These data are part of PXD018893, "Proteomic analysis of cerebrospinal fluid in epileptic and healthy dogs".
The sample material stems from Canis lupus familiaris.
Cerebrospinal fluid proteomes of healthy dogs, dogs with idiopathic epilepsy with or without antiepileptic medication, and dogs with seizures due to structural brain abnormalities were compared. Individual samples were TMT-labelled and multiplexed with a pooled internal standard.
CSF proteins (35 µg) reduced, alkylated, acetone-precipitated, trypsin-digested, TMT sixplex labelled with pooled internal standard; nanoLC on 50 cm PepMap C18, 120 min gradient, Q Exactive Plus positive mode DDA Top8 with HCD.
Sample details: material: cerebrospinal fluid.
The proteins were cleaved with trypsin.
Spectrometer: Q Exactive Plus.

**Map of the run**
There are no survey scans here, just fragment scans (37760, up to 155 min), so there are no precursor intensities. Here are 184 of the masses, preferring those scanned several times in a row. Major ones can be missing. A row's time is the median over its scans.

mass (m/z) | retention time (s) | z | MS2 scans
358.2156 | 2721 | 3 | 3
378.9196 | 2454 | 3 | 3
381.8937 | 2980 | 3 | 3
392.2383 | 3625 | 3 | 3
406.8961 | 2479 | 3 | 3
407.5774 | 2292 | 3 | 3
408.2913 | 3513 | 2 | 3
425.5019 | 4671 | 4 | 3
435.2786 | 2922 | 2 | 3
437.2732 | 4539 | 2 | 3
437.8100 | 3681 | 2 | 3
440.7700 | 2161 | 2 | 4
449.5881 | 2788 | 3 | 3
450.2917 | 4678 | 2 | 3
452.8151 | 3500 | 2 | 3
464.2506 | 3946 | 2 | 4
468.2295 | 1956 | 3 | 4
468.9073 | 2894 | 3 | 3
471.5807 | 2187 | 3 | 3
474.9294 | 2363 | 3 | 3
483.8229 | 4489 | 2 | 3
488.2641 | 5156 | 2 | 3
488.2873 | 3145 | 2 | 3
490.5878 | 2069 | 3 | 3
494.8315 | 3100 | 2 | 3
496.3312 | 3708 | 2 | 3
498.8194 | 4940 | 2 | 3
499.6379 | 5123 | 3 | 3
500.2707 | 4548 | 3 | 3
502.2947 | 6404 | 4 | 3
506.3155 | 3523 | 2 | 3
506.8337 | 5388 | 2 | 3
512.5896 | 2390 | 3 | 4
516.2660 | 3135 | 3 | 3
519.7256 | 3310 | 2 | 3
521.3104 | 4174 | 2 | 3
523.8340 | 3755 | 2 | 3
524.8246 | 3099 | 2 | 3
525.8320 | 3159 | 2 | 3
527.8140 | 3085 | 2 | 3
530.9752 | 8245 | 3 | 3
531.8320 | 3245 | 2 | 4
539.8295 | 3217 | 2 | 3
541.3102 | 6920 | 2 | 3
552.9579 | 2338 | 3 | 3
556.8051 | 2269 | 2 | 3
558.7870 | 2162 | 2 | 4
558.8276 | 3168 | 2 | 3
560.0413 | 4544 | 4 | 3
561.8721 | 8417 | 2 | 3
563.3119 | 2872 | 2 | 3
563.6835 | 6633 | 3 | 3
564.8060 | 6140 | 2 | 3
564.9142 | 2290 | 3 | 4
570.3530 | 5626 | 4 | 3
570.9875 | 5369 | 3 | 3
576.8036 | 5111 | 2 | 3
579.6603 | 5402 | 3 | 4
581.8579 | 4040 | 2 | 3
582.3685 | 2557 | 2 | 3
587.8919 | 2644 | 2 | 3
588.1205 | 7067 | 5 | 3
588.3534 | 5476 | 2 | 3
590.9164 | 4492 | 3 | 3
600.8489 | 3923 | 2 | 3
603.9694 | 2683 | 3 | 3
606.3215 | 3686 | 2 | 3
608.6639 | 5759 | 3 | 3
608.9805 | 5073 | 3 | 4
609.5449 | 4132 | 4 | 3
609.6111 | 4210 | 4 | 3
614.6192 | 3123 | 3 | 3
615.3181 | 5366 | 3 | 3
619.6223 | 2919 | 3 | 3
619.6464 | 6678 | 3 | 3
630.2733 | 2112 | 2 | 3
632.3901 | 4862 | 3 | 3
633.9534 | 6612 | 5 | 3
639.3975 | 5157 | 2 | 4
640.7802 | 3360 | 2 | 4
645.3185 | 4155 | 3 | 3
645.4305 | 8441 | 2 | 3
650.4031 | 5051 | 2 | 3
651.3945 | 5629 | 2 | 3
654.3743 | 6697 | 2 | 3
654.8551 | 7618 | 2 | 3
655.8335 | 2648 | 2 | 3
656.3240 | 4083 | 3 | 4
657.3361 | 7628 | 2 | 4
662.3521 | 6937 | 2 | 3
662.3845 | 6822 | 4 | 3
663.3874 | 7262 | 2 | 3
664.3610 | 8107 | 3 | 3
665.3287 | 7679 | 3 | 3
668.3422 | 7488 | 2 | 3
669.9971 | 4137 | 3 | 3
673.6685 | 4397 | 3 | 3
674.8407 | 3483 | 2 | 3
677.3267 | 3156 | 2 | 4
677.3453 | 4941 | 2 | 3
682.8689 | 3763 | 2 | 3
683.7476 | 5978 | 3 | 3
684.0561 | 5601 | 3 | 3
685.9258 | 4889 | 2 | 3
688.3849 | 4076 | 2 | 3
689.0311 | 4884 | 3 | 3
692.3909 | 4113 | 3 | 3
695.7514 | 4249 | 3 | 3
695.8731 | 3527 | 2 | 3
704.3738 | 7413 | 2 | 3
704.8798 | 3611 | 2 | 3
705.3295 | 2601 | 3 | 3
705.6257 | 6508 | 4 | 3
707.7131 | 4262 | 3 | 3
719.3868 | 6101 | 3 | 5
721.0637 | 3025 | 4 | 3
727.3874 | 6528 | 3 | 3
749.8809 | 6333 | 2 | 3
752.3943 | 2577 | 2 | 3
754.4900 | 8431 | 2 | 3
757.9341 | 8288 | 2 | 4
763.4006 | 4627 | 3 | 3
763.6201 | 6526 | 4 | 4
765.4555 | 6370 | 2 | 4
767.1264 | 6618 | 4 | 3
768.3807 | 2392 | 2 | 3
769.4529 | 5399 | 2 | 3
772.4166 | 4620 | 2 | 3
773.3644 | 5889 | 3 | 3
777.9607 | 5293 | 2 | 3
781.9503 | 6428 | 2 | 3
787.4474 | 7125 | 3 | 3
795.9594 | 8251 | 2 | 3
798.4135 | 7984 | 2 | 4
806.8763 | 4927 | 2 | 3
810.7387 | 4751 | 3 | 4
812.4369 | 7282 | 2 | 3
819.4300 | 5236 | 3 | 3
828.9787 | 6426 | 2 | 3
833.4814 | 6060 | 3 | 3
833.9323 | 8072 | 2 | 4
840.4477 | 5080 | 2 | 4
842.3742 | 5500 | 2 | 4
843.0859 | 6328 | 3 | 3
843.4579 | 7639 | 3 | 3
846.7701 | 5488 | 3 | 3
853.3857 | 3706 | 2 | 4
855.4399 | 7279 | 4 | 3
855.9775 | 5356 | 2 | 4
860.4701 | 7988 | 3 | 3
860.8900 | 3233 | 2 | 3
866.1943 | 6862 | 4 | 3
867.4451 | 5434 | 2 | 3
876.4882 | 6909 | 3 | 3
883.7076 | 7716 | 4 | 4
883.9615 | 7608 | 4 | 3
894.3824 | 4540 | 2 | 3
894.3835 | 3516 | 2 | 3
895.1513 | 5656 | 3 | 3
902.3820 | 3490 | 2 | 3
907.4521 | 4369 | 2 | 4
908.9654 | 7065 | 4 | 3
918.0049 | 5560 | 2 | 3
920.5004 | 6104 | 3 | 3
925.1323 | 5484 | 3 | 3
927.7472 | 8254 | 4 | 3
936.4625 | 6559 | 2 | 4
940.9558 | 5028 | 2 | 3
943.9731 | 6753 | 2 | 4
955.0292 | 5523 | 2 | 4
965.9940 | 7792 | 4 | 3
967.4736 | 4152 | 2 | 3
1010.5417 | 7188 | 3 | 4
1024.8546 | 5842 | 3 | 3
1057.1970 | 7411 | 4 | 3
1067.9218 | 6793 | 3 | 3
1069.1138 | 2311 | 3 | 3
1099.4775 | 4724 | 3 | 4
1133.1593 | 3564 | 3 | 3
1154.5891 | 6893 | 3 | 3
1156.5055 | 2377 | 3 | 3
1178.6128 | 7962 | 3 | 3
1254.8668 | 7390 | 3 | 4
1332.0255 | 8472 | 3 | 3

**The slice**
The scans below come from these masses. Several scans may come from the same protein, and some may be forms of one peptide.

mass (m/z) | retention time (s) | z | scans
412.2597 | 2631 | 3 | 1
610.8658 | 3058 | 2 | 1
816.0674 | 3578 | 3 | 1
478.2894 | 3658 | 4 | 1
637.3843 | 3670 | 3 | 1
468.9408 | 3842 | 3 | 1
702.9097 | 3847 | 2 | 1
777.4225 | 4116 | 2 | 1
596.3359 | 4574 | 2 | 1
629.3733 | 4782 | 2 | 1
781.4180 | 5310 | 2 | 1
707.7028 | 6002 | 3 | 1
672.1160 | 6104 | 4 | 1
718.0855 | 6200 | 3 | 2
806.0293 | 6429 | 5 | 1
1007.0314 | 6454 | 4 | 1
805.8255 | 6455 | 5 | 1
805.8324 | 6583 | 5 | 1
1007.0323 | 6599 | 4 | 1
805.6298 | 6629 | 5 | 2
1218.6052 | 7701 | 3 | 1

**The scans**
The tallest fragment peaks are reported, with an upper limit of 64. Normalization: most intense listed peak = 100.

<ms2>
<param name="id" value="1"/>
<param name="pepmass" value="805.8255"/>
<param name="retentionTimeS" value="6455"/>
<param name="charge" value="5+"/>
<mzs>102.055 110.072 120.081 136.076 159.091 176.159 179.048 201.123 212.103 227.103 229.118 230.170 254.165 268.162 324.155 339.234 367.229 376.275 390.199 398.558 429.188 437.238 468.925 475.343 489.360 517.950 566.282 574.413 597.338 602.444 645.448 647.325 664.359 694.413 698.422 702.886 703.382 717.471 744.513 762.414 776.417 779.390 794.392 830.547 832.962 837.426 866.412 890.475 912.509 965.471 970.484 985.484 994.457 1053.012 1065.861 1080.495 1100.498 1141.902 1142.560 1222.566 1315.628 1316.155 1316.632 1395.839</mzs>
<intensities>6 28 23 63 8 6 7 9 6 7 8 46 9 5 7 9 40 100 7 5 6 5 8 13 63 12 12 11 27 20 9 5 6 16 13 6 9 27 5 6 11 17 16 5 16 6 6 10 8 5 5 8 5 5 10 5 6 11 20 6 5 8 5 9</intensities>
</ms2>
Possible peptides:
- (tmt)-HPAEN(deam)GK(tmt)PNFLN(deam)C(cam)YVSGFHPPEIEIDLLK(tmt) | 0.98
Annotated peaks: 376.275 = y1, 136.076 = imm. Y, 489.360 = y2, 230.170 = tag ion, 367.229 = b1, 110.072 = imm. H, 597.338 = b7^2, 717.471 = y4, 120.081 = imm. F, 602.444 = y3, 779.390 = b5, 832.962 = b11^2, 698.422 = y10^2, 566.282 = internal-PPEIE, 517.950 = b10^3, 776.417 = b10^2, 1141.902 = b26^3, 890.475 = b12^2, 1065.861 = b24^3, 201.123 = internal-LN(deam)-28, 1395.839 = y10, 339.234 = a1, 703.382 = b9^2 M+1, 468.925 = b9^3, 229.118 = internal-LN(deam), 912.509 = y14^2, 390.199 = b5^2, 324.155 = internal-PPE, 227.103 = internal-PE, 102.055 = imm. E, 702.886 = b9^2, 429.188 = internal-SGFH, 212.103 = internal-PN, 664.359 = b4, 437.238 = internal-PPEI, 268.162 = b3^2, 970.484 = b13^2, 647.325 = b13^3, 830.547 = y5, 398.558 = b7^3, 1315.628 = b19^2

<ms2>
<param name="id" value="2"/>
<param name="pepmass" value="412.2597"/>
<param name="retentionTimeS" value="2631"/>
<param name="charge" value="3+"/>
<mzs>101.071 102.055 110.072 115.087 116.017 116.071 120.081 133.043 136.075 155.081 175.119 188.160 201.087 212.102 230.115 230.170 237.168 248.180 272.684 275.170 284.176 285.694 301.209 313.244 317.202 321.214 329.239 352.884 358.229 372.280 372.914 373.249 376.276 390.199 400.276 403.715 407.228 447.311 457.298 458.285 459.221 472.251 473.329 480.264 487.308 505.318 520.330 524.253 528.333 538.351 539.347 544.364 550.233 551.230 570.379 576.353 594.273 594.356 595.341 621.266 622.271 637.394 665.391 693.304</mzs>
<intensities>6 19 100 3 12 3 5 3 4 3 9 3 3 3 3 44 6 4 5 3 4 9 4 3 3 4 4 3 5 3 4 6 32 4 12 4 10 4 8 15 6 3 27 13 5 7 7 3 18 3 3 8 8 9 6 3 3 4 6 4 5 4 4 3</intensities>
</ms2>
Possible peptides:
- (tmt)-AVQHPPK(tmt) | 0.98
Annotated peaks: 110.072 = imm. H, 230.170 = tag ion, 376.276 = y1, 473.329 = y2, 528.333 = b3, 400.276 = b2, 285.694 = y3^2, 570.379 = y3, 101.071 = imm. Q, 237.168 = y2^2, 301.209 = b1, 665.391 = b4, 637.394 = a4, 372.280 = a2

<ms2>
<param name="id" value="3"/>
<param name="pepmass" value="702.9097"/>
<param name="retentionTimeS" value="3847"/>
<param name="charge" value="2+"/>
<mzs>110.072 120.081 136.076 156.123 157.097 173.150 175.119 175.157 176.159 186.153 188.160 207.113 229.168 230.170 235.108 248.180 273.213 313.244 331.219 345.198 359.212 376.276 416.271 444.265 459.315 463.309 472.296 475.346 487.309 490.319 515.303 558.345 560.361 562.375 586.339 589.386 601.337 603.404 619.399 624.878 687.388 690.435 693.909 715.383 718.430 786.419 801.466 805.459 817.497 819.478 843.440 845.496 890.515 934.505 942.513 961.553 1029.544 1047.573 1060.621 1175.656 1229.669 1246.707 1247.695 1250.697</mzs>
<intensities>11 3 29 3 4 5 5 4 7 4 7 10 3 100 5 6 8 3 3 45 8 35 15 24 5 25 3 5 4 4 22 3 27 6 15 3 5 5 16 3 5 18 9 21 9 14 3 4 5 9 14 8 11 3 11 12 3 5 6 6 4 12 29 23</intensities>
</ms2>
Possible peptides:
- (tmt)-DVAAEAGVSK(tmt) | 0.99
Annotated peaks: 230.170 = tag ion, 345.198 = b1, 376.276 = y1, 463.309 = y2, 444.265 = b2, 515.303 = b3, 715.383 = b5, 690.435 = y5, 619.399 = y4, 416.271 = a2, 586.339 = b4, 786.419 = b6, 843.440 = b7, 961.553 = y8, 890.515 = y7, 942.513 = b8, 693.909 = precursor-18^2, 819.478 = y6, 1060.621 = y9, 562.375 = y3, 687.388 = a5, 157.097 = internal-GV, 487.309 = a3, 558.345 = a4, 1029.544 = b9, 801.466 = y6-18

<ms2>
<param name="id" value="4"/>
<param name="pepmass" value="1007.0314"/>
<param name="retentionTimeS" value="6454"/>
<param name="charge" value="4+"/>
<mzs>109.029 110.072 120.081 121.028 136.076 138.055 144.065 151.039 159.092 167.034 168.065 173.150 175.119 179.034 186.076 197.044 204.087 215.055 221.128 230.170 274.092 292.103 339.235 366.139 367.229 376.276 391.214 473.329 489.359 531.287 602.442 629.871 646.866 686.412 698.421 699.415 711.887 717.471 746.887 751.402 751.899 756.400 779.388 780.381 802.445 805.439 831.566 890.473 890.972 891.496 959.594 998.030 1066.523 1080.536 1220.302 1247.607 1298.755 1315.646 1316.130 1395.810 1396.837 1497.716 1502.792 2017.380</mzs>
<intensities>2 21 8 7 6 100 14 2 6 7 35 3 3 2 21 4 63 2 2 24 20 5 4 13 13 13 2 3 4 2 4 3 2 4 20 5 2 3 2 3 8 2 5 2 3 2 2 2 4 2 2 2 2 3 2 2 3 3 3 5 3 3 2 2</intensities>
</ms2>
Same neutral mass as scan 1, in a different charge state and at about the same time. Recurring here: scan 1's b5, b12^2, b19^2, y1, y2, y3, y4 and y10^2.
Possible peptides:
- (tmt)-HPAEN(deam)GK(tmt)PNFLN(deam)C(cam)YVSGFHPPEIEIDLLK(tmt) | 0.50
- (tmt)-HPAEN(deam)GK(tmt)PN(deam)FLNC(cam)YVSGFHPPEIEIDLLK(tmt) | 0.35
The fragments leave the site open.
Annotated peaks for the first candidate: 230.170 = tag ion, 110.072 = imm. H, 698.421 = y10^2, 376.276 = y1, 367.229 = b1, 120.081 = imm. F, 136.076 = imm. Y, 779.388 = b5, 489.359 = y2, 890.972 = b12^2 M+1, 602.442 = y3, 339.235 = a1, 717.471 = y4, 1315.646 = b19^2, 959.594 = y6, 1220.302 = y28^3, 890.473 = b12^2

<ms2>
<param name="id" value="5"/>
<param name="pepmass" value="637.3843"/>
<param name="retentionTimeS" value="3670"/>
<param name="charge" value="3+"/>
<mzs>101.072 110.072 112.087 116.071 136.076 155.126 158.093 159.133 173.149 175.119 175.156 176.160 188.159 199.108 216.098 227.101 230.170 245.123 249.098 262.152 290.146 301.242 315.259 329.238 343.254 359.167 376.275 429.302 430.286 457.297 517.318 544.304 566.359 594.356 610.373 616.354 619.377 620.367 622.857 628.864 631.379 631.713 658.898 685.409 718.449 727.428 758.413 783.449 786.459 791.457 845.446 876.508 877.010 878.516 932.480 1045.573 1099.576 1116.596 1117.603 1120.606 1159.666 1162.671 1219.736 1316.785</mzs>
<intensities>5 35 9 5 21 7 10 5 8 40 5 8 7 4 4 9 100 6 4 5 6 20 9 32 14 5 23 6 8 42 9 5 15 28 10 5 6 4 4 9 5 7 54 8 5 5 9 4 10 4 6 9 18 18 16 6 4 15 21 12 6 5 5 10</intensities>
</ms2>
Possible peptides:
- (tmt)-VQHPPK(tmt)IQVYSR | 0.99
Annotated peaks: 230.170 = tag ion, 658.898 = y9^2, 457.297 = b2, 175.119 = y1, 110.072 = imm. H, 329.238 = b1, 594.356 = b3, 136.076 = imm. Y, 301.242 = a1, 566.359 = a3, 610.373 = y8^2, 158.093 = y1-17, 1316.785 = y9, 112.087 = imm. R-17, 631.713 = precursor-17^3, 429.302 = a2, 245.123 = y2-17, 262.152 = y2, 727.428 = y10^2, 101.072 = imm. Q, 1219.736 = y8, 631.379 = precursor-18^3, 791.457 = y11^2
Likely interfering peptide: (tmt)-LSSPATLNSR, charge 2, m/z 637.87; its peaks: 430.286 = b2, 517.318 = b3, 685.409 = b5, 758.413 = y7, 786.459 = b6, 845.446 = y8, 932.480 = y9

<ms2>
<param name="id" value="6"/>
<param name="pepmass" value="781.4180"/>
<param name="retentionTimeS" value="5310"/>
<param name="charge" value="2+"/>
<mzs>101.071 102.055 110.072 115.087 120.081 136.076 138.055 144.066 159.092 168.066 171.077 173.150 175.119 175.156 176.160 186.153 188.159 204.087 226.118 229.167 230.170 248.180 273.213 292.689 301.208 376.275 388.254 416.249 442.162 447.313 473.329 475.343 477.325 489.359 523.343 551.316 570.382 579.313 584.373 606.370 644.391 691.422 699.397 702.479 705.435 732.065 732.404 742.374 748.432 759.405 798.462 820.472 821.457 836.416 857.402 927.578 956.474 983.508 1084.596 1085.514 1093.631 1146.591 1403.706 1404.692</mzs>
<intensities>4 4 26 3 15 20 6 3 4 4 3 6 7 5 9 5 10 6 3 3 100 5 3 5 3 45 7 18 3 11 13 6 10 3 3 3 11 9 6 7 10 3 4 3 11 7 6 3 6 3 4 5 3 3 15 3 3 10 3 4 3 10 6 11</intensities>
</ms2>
Possible peptides:
- (tmt)-WYYDVETK(tmt) | 0.99
Annotated peaks: 230.170 = tag ion, 376.275 = y1, 136.076 = imm. Y, 416.249 = b1, 857.402 = b4, 705.435 = y4, 477.325 = y2, 1146.591 = y7, 579.313 = b2, 388.254 = a1, 606.370 = y3, 820.472 = y5, 1085.514 = b6, 159.092 = imm. W, 102.055 = imm. E, 551.316 = a2, 742.374 = b3, 442.162 = internal-YYD, 956.474 = b5

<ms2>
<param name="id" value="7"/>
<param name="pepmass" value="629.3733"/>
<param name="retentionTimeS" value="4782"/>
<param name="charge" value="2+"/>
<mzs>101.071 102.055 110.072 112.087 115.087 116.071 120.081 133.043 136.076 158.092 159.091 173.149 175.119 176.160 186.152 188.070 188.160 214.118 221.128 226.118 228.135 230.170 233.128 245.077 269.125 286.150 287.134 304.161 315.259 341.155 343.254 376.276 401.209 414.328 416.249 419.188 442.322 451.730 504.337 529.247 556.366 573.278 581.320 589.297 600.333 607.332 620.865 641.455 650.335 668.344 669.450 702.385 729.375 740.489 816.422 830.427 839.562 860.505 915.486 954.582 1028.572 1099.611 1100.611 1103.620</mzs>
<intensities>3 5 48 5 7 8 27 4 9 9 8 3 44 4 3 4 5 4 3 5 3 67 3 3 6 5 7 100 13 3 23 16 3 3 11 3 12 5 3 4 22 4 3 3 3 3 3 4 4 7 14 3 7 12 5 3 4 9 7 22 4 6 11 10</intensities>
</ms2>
Possible peptides:
- (tmt)-LVNIAVDER | 0.99
Annotated peaks: 304.161 = y2, 230.170 = tag ion, 175.119 = y1, 343.254 = b1, 954.582 = b7, 556.366 = b3, 669.450 = b4, 315.259 = a1, 740.489 = b5, 442.322 = b2, 158.092 = y1-17, 287.134 = y2-17, 915.486 = y8, 816.422 = y7, 112.087 = imm. R-17, 102.055 = imm. E, 286.150 = y2-18, 214.118 = internal-VN, 641.455 = a4, 839.562 = b6, 245.077 = internal-DE, 620.865 = precursor-17^2, 702.385 = y6, 228.135 = internal-NI, 419.188 = y3, 589.297 = y5, 414.328 = a2

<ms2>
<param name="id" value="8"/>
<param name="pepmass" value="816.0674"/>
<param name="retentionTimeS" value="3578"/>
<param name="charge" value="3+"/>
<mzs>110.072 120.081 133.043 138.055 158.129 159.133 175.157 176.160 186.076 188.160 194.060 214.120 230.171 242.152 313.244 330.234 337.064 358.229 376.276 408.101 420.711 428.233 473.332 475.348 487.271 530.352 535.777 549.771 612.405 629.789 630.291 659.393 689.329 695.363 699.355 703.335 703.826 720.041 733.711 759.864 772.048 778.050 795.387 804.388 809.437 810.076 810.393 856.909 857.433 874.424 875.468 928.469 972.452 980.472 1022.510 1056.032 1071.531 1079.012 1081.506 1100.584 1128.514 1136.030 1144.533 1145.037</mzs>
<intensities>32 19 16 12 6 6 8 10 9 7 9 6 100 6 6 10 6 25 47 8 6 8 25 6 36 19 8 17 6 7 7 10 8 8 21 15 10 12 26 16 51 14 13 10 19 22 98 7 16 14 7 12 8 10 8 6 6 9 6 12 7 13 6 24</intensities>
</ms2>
Possible peptides: unidentified

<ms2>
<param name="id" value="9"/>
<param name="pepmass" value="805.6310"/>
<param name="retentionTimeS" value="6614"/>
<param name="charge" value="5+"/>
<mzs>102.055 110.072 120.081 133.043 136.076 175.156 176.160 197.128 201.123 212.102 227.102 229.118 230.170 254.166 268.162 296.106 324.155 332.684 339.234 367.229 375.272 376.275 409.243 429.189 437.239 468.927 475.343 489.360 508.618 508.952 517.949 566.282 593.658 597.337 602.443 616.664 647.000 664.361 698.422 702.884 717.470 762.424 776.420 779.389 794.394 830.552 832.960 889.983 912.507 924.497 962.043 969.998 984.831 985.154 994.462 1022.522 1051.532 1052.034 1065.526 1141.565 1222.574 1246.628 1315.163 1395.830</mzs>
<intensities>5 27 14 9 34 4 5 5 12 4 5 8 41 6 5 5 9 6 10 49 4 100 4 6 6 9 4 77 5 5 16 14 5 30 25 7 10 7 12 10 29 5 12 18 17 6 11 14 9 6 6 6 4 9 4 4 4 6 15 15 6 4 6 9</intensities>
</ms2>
Relative to scan 1, the neutral mass is about 0.97 Da lighter. The peaks in common include scan 1's y1, y2, y3, y4, y5, y10, y10^2 and y14^2. Shifted by that mass, divided by the ion's charge: scan 1's b12^2 to 889.983, b13^2 to 969.998, b13^3 to 647.000, b19^2 to 1315.163, b24^3 to 1065.526.
Possible peptides:
- (tmt)-HPAEN(deam)GK(tmt)PNFLNC(cam)YVSGFHPPEIEIDLLK(tmt) | 0.99
Annotated peaks: 376.275 = y1, 489.360 = y2, 367.229 = b1, 230.170 = tag ion, 136.076 = imm. Y, 597.337 = b7^2, 717.470 = y4, 110.072 = imm. H, 602.443 = y3, 779.389 = b5, 517.949 = b10^3, 1141.565 = b26^3, 1065.526 = b24^3, 889.983 = b12^2, 120.081 = imm. F, 566.282 = internal-PPEIE, 776.420 = b10^2, 698.422 = y10^2, 201.123 = internal-ID-28, 832.960 = b11^2, 339.234 = a1, 702.884 = b9^2, 647.000 = b13^3, 324.155 = internal-PPE, 1395.830 = y10, 133.043 = imm. C(cam), 468.927 = b9^3, 912.507 = y14^2, 229.118 = internal-ID, 664.361 = b4, 969.998 = b13^2, 1315.163 = b19^2, 1052.034 = b14^2 M+1, 962.043 = y15^2, 830.552 = y5, 332.684 = b4^2, 429.189 = internal-SGFH, 437.239 = internal-PPEI, 268.162 = b3^2, 102.055 = imm. E, 593.658 = b12^3, 227.102 = internal-PE, 1022.522 = b23^3, 1051.532 = b14^2, 212.102 = internal-PN, 1246.628 = b18^2

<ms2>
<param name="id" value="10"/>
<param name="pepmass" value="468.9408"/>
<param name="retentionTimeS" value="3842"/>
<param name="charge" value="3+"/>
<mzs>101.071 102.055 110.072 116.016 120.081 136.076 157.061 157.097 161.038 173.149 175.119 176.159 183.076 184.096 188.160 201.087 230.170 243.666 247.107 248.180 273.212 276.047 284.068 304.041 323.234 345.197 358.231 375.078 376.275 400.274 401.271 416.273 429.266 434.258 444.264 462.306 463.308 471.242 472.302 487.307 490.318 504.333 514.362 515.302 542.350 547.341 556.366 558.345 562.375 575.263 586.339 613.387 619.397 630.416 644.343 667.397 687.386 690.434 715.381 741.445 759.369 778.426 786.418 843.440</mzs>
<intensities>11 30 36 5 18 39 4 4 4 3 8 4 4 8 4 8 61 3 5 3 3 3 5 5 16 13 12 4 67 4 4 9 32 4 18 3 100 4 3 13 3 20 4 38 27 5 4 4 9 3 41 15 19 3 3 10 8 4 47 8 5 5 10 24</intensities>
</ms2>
The same neutral mass as scan 3, at another charge and at about the same time. Recurring here: that scan's b5, b6, b7, y1, y2, y3, y4 and y5.
Possible peptides:
- (tmt)-DVAAEAGVSK(tmt) | 0.99
Annotated peaks: 463.308 = y2, 376.275 = y1, 230.170 = tag ion, 715.381 = b5, 586.339 = b4, 515.302 = b3, 102.055 = imm. E, 843.440 = b7, 619.397 = y4, 444.264 = b2, 345.197 = b1, 487.307 = a3, 786.418 = b6, 562.375 = y3, 416.273 = a2, 687.386 = a5, 201.087 = internal-AE, 690.434 = y5, 157.097 = internal-GV, 183.076 = internal-AE-18, 558.345 = a4

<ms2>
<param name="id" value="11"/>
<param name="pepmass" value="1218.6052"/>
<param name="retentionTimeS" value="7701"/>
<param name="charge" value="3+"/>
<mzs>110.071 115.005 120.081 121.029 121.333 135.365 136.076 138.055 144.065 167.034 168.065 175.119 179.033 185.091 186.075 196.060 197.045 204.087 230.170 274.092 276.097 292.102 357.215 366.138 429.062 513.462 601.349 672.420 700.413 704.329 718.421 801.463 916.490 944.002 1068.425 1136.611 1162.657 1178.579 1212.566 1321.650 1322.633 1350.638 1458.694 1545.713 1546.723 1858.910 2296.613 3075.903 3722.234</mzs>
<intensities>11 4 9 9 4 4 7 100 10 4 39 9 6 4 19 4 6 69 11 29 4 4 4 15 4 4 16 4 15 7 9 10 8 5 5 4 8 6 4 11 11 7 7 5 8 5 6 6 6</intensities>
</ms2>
Possible peptides:
- (tmt)-GTGGVVTDFDGDGMLDLILSHGESMAQPLSVFR picked at isotope +3 | 0.45
- (tmt)-GTGGVVTDFDGDGMLDLILSHGESMAQ(deam)PLSVFR picked at isotope +2 | 0.40
A deamidated peptide is hard to tell from a heavier isotope of the unmodified one.
Annotated peaks for the first candidate: 601.349 = b5, 700.413 = b6, 1322.633 = a12, 110.071 = imm. H, 230.170 = tag ion, 1321.650 = y12, 801.463 = b7, 718.421 = y6, 175.119 = y1, 120.081 = imm. F, 916.490 = b8, 1350.638 = b12, 1458.694 = y13, 1178.579 = b10, 672.420 = a6

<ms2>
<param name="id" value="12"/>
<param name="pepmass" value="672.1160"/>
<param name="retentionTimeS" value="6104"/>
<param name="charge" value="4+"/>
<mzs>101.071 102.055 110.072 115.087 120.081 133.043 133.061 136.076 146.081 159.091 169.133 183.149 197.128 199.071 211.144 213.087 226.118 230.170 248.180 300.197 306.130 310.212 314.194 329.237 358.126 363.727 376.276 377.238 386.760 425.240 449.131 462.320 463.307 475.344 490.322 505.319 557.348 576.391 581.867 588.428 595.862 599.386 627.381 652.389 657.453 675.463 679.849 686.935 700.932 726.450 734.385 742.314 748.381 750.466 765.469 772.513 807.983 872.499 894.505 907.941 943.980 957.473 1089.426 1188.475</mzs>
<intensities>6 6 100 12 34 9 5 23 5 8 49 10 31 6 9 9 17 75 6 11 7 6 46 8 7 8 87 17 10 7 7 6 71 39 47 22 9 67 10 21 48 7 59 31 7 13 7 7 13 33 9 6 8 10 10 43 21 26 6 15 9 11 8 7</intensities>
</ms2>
Possible peptides:
- (tmt)-FLHVPDTFDGHFDGVPVISK(tmt) | 0.99
Annotated peaks: 110.072 = imm. H, 376.276 = y1, 230.170 = tag ion, 463.307 = y2, 576.391 = y3, 627.381 = b3, 169.133 = internal-VP-28, 490.322 = b2, 314.194 = b3^2, 772.513 = y5, 120.081 = imm. F, 726.450 = b4, 197.128 = internal-VP, 377.238 = b1, 907.941 = b14^2, 675.463 = y4, 957.473 = b15^2, 386.760 = y5^2, 213.087 = internal-PD, 363.727 = b4^2, 748.381 = b11^2, 657.453 = y4-18, 599.386 = a3, 679.849 = b10^2, 310.212 = internal-PVI

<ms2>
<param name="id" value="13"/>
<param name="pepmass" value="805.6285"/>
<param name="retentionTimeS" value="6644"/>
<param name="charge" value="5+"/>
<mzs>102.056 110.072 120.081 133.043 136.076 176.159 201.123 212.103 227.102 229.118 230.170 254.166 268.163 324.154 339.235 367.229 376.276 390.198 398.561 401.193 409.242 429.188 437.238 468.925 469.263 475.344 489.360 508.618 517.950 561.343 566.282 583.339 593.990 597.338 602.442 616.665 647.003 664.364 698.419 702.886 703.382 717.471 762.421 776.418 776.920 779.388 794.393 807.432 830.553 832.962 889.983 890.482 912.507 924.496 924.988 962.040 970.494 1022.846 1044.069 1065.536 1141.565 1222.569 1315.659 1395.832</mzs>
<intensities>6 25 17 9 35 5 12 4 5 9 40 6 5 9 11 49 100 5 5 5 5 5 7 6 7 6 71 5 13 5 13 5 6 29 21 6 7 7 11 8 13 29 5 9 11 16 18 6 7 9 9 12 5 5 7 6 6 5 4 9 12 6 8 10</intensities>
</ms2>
Same precursor as scan 9. The peaks in common include that scan's y2, y3, y4, y5, y10, y10^2, y14^2 and y15^2.
Possible peptides:
- (tmt)-HPAEN(deam)GK(tmt)PNFLNC(cam)YVSGFHPPEIEIDLLK(tmt) | 0.98
Annotated peaks: 376.276 = y1, 489.360 = y2, 367.229 = b1, 230.170 = tag ion, 136.076 = imm. Y, 717.471 = y4, 597.338 = b7^2, 110.072 = imm. H, 602.442 = y3, 120.081 = imm. F, 779.388 = b5, 566.282 = internal-PPEIE, 517.950 = b10^3, 703.382 = b9^2 M+1, 201.123 = internal-ID-28, 890.482 = b12^2 M+1, 1141.565 = b26^3, 339.235 = a1, 698.419 = y10^2, 776.920 = b10^2 M+1, 1395.832 = y10, 776.418 = b10^2, 229.118 = internal-ID, 832.962 = b11^2, 1065.536 = b24^3, 324.154 = internal-PPE, 889.983 = b12^2, 133.043 = imm. C(cam), 702.886 = b9^2, 647.003 = b13^3, 830.553 = y5, 437.238 = internal-PPEI, 469.263 = b9^3 M+1, 664.364 = b4, 962.040 = y15^2, 468.925 = b9^3, 102.056 = imm. E, 912.507 = y14^2, 398.561 = b7^3, 429.188 = internal-SGFH, 268.163 = b3^2, 390.198 = b5^2, 227.102 = internal-PE, 212.103 = internal-PN

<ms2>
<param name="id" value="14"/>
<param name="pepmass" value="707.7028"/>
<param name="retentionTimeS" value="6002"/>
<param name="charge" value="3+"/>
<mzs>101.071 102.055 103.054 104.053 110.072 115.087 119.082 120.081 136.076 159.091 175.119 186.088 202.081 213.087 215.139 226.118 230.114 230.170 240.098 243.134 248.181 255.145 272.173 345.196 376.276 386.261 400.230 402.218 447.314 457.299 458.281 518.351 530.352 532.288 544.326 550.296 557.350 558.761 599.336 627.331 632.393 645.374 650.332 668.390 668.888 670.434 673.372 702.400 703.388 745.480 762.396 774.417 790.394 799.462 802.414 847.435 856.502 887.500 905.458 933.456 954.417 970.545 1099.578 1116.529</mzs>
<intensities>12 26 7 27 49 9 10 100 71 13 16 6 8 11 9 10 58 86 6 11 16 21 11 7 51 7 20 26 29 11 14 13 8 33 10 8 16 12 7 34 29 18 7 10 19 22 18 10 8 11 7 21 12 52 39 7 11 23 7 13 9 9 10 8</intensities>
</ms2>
Possible peptides:
- (tmt)-GVASEEMNSVLEIPYPR picked at isotope +1 | 0.99
Annotated peaks: 230.170 = tag ion, 136.076 = imm. Y, 802.414 = b6, 532.288 = y4, 104.053 = imm. M, 102.055 = imm. E, 887.500 = y7, 774.417 = y6, 255.145 = y2-17, 673.372 = b5, 645.374 = y5, 175.119 = y1, 933.456 = b7, 272.173 = y2, 457.299 = b3, 544.326 = b4, 1116.529 = b9-18, 905.458 = a7, 386.261 = b2

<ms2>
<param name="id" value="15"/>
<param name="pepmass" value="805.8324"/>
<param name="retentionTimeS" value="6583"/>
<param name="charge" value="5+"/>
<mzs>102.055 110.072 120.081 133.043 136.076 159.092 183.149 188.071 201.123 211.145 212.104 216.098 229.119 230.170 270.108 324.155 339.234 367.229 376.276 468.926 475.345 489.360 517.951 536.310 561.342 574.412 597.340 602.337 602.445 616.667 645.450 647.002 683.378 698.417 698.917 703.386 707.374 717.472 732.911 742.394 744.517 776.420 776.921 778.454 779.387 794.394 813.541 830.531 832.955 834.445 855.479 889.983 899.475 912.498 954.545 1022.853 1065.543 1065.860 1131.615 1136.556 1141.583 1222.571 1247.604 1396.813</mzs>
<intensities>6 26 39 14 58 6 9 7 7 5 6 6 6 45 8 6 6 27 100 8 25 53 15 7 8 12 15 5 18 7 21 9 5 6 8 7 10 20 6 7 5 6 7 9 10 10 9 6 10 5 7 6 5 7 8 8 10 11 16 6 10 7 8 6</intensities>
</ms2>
Possible peptides:
- (tmt)-HPAEN(deam)GK(tmt)PNFLNC(cam)YVSGFHPPEIEIDLLK(tmt) picked at isotope +1 | 0.90
Annotated peaks: 376.276 = y1, 136.076 = imm. Y, 489.360 = y2, 230.170 = tag ion, 120.081 = imm. F, 367.229 = b1, 110.072 = imm. H, 717.472 = y4, 602.445 = y3, 517.951 = b10^3, 597.340 = b7^2, 133.043 = imm. C(cam), 832.955 = b11^2, 779.387 = b5, 647.002 = b13^3, 468.926 = b9^3, 698.917 = y10^2 M+1, 201.123 = internal-ID-28, 776.921 = b10^2 M+1, 698.417 = y10^2, 889.983 = b12^2, 102.055 = imm. E, 229.119 = internal-ID, 776.420 = b10^2, 339.234 = a1, 212.104 = internal-PN, 324.155 = internal-PPE

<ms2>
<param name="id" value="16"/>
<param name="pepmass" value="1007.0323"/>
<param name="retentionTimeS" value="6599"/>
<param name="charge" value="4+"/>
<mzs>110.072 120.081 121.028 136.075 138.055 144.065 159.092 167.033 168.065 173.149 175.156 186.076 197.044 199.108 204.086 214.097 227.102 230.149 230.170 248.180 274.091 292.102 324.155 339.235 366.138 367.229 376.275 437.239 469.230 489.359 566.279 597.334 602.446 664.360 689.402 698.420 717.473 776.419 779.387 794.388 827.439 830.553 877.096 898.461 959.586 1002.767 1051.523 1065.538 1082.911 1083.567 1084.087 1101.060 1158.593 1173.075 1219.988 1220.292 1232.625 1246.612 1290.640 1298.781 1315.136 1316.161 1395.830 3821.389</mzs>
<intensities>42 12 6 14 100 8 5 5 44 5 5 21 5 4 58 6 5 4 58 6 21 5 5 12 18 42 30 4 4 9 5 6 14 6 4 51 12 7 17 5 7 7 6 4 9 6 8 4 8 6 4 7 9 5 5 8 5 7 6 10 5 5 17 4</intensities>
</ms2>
Possible peptides:
- (tmt)-HPAEN(deam)GK(tmt)PNFLNC(cam)YVSGFHPPEIEIDLLK(tmt) picked at isotope +1 | 0.90
Annotated peaks: 230.170 = tag ion, 698.420 = y10^2, 110.072 = imm. H, 367.229 = b1, 376.275 = y1, 1395.830 = y10, 779.387 = b5, 602.446 = y3, 136.075 = imm. Y, 339.235 = a1, 717.473 = y4, 120.081 = imm. F, 1298.781 = y9, 959.586 = y6, 489.359 = y2, 1051.523 = b14^2, 830.553 = y5, 1246.612 = b18^2, 776.419 = b10^2, 827.439 = internal-PAEN(deam)GK(tmt), 1101.060 = b15^2, 597.334 = b7^2, 877.096 = b19^3, 664.360 = b4, 1173.075 = b17^2, 324.155 = internal-PPE, 566.279 = internal-PPEIE, 227.102 = internal-PE, 1315.136 = b19^2, 1219.988 = y28^3, 689.402 = y10-18^2, 437.239 = internal-PPEI, 1065.538 = b24^3, 469.230 = internal-PEIE, 199.108 = internal-PE-28

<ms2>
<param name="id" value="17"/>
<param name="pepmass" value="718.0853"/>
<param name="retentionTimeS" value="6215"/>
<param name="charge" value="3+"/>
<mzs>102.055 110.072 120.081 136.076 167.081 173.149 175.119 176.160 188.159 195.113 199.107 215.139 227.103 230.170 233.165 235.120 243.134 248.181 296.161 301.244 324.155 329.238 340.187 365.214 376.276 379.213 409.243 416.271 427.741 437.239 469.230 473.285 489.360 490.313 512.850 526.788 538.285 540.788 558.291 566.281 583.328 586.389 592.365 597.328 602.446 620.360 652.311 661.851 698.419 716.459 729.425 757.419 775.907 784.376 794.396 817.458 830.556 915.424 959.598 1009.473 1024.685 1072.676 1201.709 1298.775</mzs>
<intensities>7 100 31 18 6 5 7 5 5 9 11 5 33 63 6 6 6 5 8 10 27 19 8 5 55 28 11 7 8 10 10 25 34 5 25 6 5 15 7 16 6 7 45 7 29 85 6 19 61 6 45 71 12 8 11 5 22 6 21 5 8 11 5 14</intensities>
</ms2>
Compared with scan 13, the neutral mass is about 1871.87 Da lighter. Recurring here: scan 13's y1, y2, y3, y5 and y10^2.
Possible peptides:
- (tmt)-VSGFHPPEIEIDLLK(tmt) | 0.99
Annotated peaks: 110.072 = imm. H, 620.360 = b4, 757.419 = b5, 230.170 = tag ion, 698.419 = y10^2, 376.276 = y1, 729.425 = a5, 592.365 = y8-18^2, 489.360 = y2, 227.103 = internal-PE, 120.081 = imm. F, 602.446 = y3, 379.213 = b5^2, 324.155 = internal-PPE, 830.556 = y5, 959.598 = y6, 661.851 = b10^2, 329.238 = b1, 566.281 = internal-PPEIE, 540.788 = b8^2, 1298.775 = y9, 775.907 = b12^2, 1072.676 = y7, 199.107 = internal-PE-28, 437.239 = internal-PPEI, 469.230 = internal-PEIE, 301.244 = a1, 195.113 = internal-PP, 340.187 = internal-PEI, 427.741 = b6^2, 597.328 = b9^2, 102.055 = imm. E, 416.271 = b2, 235.120 = internal-HP, 243.134 = internal-EI, 215.139 = internal-EI-28

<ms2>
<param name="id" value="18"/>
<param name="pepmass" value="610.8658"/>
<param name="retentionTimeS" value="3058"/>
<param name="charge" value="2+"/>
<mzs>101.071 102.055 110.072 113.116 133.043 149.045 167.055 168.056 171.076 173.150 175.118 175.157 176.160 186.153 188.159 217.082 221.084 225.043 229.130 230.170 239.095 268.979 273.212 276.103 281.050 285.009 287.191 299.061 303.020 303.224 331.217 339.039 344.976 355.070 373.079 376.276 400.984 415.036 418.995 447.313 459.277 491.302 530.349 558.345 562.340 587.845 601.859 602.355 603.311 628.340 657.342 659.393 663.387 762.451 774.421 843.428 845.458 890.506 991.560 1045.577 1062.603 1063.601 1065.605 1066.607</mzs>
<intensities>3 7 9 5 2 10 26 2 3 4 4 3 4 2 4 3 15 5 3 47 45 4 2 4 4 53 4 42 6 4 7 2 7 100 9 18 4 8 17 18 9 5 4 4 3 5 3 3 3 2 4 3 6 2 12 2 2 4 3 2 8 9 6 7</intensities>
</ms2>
Possible peptides:
- (tmt)-TQVTDAK(tmt) | 0.99
Annotated peaks: 230.170 = tag ion, 447.313 = y2, 376.276 = y1, 774.421 = b5, 459.277 = b2, 331.217 = b1, 663.387 = y4, 558.345 = b3, 303.224 = a1, 890.506 = y6, 530.349 = a3, 562.340 = y3, 659.393 = b4, 602.355 = precursor-17^2, 601.859 = precursor-18^2, 101.071 = imm. Q, 762.451 = y5, 845.458 = b6

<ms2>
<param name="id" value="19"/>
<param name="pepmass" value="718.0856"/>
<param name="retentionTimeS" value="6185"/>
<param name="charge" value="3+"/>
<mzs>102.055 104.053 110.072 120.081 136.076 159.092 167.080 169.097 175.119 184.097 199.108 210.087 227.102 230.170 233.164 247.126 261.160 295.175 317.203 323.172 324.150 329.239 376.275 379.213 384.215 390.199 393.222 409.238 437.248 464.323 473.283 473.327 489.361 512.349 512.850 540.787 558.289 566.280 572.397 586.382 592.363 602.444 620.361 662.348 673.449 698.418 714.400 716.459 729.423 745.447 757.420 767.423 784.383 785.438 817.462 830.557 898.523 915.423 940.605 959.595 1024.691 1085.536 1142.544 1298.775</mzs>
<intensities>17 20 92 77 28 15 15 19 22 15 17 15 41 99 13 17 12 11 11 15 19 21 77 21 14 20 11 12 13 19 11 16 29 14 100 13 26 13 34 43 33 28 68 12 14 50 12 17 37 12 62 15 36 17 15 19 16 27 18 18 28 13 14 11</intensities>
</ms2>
Same precursor as scan 17. Shared peaks include that scan's b8^2, y1, y2, y3, y5, y6, y9 and y10^2.
Possible peptides:
- (tmt)-VSGFHPPEIEIDLLK(tmt) | 0.99
Annotated peaks: 230.170 = tag ion, 110.072 = imm. H, 120.081 = imm. F, 376.275 = y1, 620.361 = b4, 757.420 = b5, 698.418 = y10^2, 729.423 = a5, 592.363 = y8-18^2, 489.361 = y2, 602.444 = y3, 329.239 = b1, 379.213 = b5^2, 830.557 = y5, 959.595 = y6, 102.055 = imm. E, 566.280 = internal-PPEIE, 540.787 = b8^2, 1298.775 = y9

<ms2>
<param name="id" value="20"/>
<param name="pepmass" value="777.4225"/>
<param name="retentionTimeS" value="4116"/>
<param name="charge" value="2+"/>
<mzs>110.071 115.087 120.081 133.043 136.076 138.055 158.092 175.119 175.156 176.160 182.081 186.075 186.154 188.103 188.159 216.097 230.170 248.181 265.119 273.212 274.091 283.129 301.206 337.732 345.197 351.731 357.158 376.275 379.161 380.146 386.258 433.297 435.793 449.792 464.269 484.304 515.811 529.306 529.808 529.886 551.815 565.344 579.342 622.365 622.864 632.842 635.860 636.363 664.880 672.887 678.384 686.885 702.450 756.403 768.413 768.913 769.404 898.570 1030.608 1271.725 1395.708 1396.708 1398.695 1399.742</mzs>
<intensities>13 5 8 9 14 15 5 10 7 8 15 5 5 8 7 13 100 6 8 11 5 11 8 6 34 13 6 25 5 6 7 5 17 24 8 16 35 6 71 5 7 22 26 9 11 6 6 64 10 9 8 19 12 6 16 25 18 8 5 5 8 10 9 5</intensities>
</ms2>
Possible peptides:
- (tmt)-DK(tmt)PVC(cam)VNTY | 0.99
Annotated peaks: 230.170 = tag ion, 529.808 = b5^2, 636.363 = b7^2, 345.197 = b1, 579.342 = b6^2, 768.913 = precursor-17^2, 449.792 = b4^2, 686.885 = b8^2, 768.413 = precursor-18^2, 182.081 = y1, 136.076 = imm. Y, 216.097 = internal-NT, 702.450 = b2, 283.129 = y2, 133.043 = imm. C(cam), 265.119 = y2-18, 188.103 = internal-NT-28, 898.570 = b4, 357.158 = internal-PVC(cam), 380.146 = y3-17, 379.161 = y3-18, 1271.725 = b7

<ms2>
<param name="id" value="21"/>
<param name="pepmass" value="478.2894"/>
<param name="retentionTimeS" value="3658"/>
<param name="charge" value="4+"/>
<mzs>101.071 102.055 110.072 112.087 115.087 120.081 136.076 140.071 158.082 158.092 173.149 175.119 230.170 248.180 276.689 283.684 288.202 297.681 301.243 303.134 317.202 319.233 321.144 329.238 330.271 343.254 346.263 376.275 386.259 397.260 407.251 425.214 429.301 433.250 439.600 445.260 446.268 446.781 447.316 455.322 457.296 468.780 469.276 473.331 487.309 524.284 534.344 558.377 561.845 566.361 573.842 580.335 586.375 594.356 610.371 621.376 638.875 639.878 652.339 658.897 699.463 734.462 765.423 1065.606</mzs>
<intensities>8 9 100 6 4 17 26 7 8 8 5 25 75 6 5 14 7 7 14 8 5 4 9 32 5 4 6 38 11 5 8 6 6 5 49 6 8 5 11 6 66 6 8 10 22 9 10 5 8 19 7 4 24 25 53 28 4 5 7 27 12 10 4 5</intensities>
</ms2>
The same neutral mass as scan 5, at another charge and at about the same time. The peaks in common include that scan's b1, b2, b3, y1, y8^2 and y9^2.
Possible peptides:
- (tmt)-VQHPPK(tmt)IQVYSR | 0.99
Annotated peaks: 110.072 = imm. H, 230.170 = tag ion, 457.296 = b2, 610.371 = y8^2, 439.600 = y9^3, 329.238 = b1, 658.897 = y9^2, 136.076 = imm. Y, 594.356 = b3, 175.119 = y1, 566.361 = a3, 301.243 = a1, 734.462 = b9-18^2, 524.284 = y4, 101.071 = imm. Q, 158.092 = y1-17, 561.845 = y7^2, 407.251 = y8^3, 652.339 = y5, 297.681 = b3^2, 112.087 = imm. R-17, 429.301 = a2, 425.214 = y3, 765.423 = y6

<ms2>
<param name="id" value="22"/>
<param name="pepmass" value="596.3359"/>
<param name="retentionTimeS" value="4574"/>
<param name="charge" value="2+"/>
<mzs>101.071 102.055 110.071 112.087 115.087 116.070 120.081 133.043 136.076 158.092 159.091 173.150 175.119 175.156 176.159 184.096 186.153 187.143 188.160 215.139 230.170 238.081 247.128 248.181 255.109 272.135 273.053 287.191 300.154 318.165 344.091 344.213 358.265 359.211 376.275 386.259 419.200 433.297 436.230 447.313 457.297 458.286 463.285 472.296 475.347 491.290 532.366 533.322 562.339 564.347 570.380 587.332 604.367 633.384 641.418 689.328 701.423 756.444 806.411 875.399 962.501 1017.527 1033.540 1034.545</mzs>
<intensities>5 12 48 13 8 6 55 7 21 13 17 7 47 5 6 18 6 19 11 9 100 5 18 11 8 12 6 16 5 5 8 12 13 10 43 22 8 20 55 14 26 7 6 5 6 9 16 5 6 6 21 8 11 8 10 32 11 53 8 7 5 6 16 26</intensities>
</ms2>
Possible peptides:
- (tmt)-GVALADFNR | 0.99
Annotated peaks: 230.170 = tag ion, 436.230 = y3, 120.081 = imm. F, 756.444 = b6, 175.119 = y1, 457.297 = b3, 386.259 = b2, 570.380 = b4, 287.191 = b1, 358.265 = a2, 112.087 = imm. R-17, 158.092 = y1-17, 272.135 = y2-17, 641.418 = b5, 806.411 = y7, 419.200 = y3-17, 587.332 = precursor-18^2, 300.154 = internal-LAD

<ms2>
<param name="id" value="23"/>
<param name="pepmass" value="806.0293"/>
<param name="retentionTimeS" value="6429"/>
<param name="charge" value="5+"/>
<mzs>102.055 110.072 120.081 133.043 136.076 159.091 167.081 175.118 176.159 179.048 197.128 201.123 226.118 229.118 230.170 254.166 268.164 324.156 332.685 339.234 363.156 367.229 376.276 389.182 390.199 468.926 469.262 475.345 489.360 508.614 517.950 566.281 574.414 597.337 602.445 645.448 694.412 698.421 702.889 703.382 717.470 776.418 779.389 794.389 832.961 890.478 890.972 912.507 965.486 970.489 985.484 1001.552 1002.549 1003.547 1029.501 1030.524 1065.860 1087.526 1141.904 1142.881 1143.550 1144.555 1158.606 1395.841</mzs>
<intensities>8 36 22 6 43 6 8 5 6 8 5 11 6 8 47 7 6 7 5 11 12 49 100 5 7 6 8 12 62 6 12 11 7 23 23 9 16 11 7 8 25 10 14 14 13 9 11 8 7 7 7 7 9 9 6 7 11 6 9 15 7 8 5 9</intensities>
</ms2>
Possible peptides:
- (tmt)-HPAEN(deam)GK(tmt)PNFLNC(cam)YVSGFHPPEIEIDLLK(tmt) picked at isotope +2 | 0.90
Annotated peaks: 376.276 = y1, 489.360 = y2, 367.229 = b1, 230.170 = tag ion, 136.076 = imm. Y, 110.072 = imm. H, 717.470 = y4, 597.337 = b7^2, 602.445 = y3, 120.081 = imm. F, 779.389 = b5, 832.961 = b11^2, 517.950 = b10^3, 201.123 = internal-ID-28, 698.421 = y10^2, 566.281 = internal-PPEIE, 339.234 = a1, 776.418 = b10^2, 1395.841 = y10, 469.262 = b9^3 M+1, 102.055 = imm. E, 229.118 = internal-ID, 912.507 = y14^2, 324.156 = internal-PPE, 390.199 = b5^2, 702.889 = b9^2, 468.926 = b9^3, 133.043 = imm. C(cam), 268.164 = b3^2, 332.685 = b4^2

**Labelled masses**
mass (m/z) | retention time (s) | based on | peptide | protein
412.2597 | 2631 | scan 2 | (tmt)-AVQHPPK(tmt) | B2M
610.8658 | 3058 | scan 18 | (tmt)-TQVTDAK(tmt) | ITIH2
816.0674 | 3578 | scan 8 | no label | -
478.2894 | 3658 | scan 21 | (tmt)-VQHPPK(tmt)IQVYSR | B2M
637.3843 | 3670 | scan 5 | (tmt)-VQHPPK(tmt)IQVYSR | B2M
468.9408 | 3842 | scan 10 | (tmt)-DVAAEAGVSK(tmt) | CRTAC1
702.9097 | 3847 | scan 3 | (tmt)-DVAAEAGVSK(tmt) | CRTAC1
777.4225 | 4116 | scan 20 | (tmt)-DK(tmt)PVC(cam)VNTY | CRTAC1
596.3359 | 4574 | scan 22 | (tmt)-GVALADFNR | CRTAC1
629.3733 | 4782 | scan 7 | (tmt)-LVNIAVDER | CRTAC1
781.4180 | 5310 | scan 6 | (tmt)-WYYDVETK(tmt) | COL6A3
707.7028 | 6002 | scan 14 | (tmt)-GVASEEMNSVLEIPYPR picked at isotope +1 | CRTAC1
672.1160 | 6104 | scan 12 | (tmt)-FLHVPDTFDGHFDGVPVISK(tmt) | ITIH2
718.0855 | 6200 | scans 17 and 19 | (tmt)-VSGFHPPEIEIDLLK(tmt) | B2M
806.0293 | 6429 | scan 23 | (tmt)-HPAEN(deam)GK(tmt)PNFLNC(cam)YVSGFHPPEIEIDLLK(tmt) picked at isotope +2 | B2M
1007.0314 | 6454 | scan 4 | (tmt)-HPAEN(deam)GK(tmt)PNFLN(deam)C(cam)YVSGFHPPEIEIDLLK(tmt) (site uncertain) | B2M
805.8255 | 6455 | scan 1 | (tmt)-HPAEN(deam)GK(tmt)PNFLN(deam)C(cam)YVSGFHPPEIEIDLLK(tmt) | B2M
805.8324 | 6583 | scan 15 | (tmt)-HPAEN(deam)GK(tmt)PNFLNC(cam)YVSGFHPPEIEIDLLK(tmt) picked at isotope +1 | B2M
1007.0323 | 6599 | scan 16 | (tmt)-HPAEN(deam)GK(tmt)PNFLNC(cam)YVSGFHPPEIEIDLLK(tmt) picked at isotope +1 | B2M
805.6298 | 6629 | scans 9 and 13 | (tmt)-HPAEN(deam)GK(tmt)PNFLNC(cam)YVSGFHPPEIEIDLLK(tmt) | B2M
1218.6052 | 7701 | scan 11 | (tmt)-GTGGVVTDFDGDGMLDLILSHGESMAQPLSVFR picked at isotope +3 (uncertain) | CRTAC1

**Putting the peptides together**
- Scans 1, 2, 4, 5, 9, 13, 15, 16, 17, 19, 21 and 23: 4 peptides of Beta-2-microglobulin (B2M, A0A8C0TD81). These scans cover residues 27-68 of its 130 residues.
- Scans 3, 7, 10, 11, 14, 20 and 22: 6 peptides of Cartilage acidic protein 1 (CRTAC1, A0A8C0Z756). These scans cover residues 117-125, 252-261, 319-327, 429-461, 541-557 and 598-606 of its 676 residues.
- Scans 12 and 18: 2 peptides of Inter-alpha-trypsin inhibitor heavy chain 2 (ITIH2, A0A8C0LRI0). These scans cover residues 223-242 and 368-374 of its 946 residues.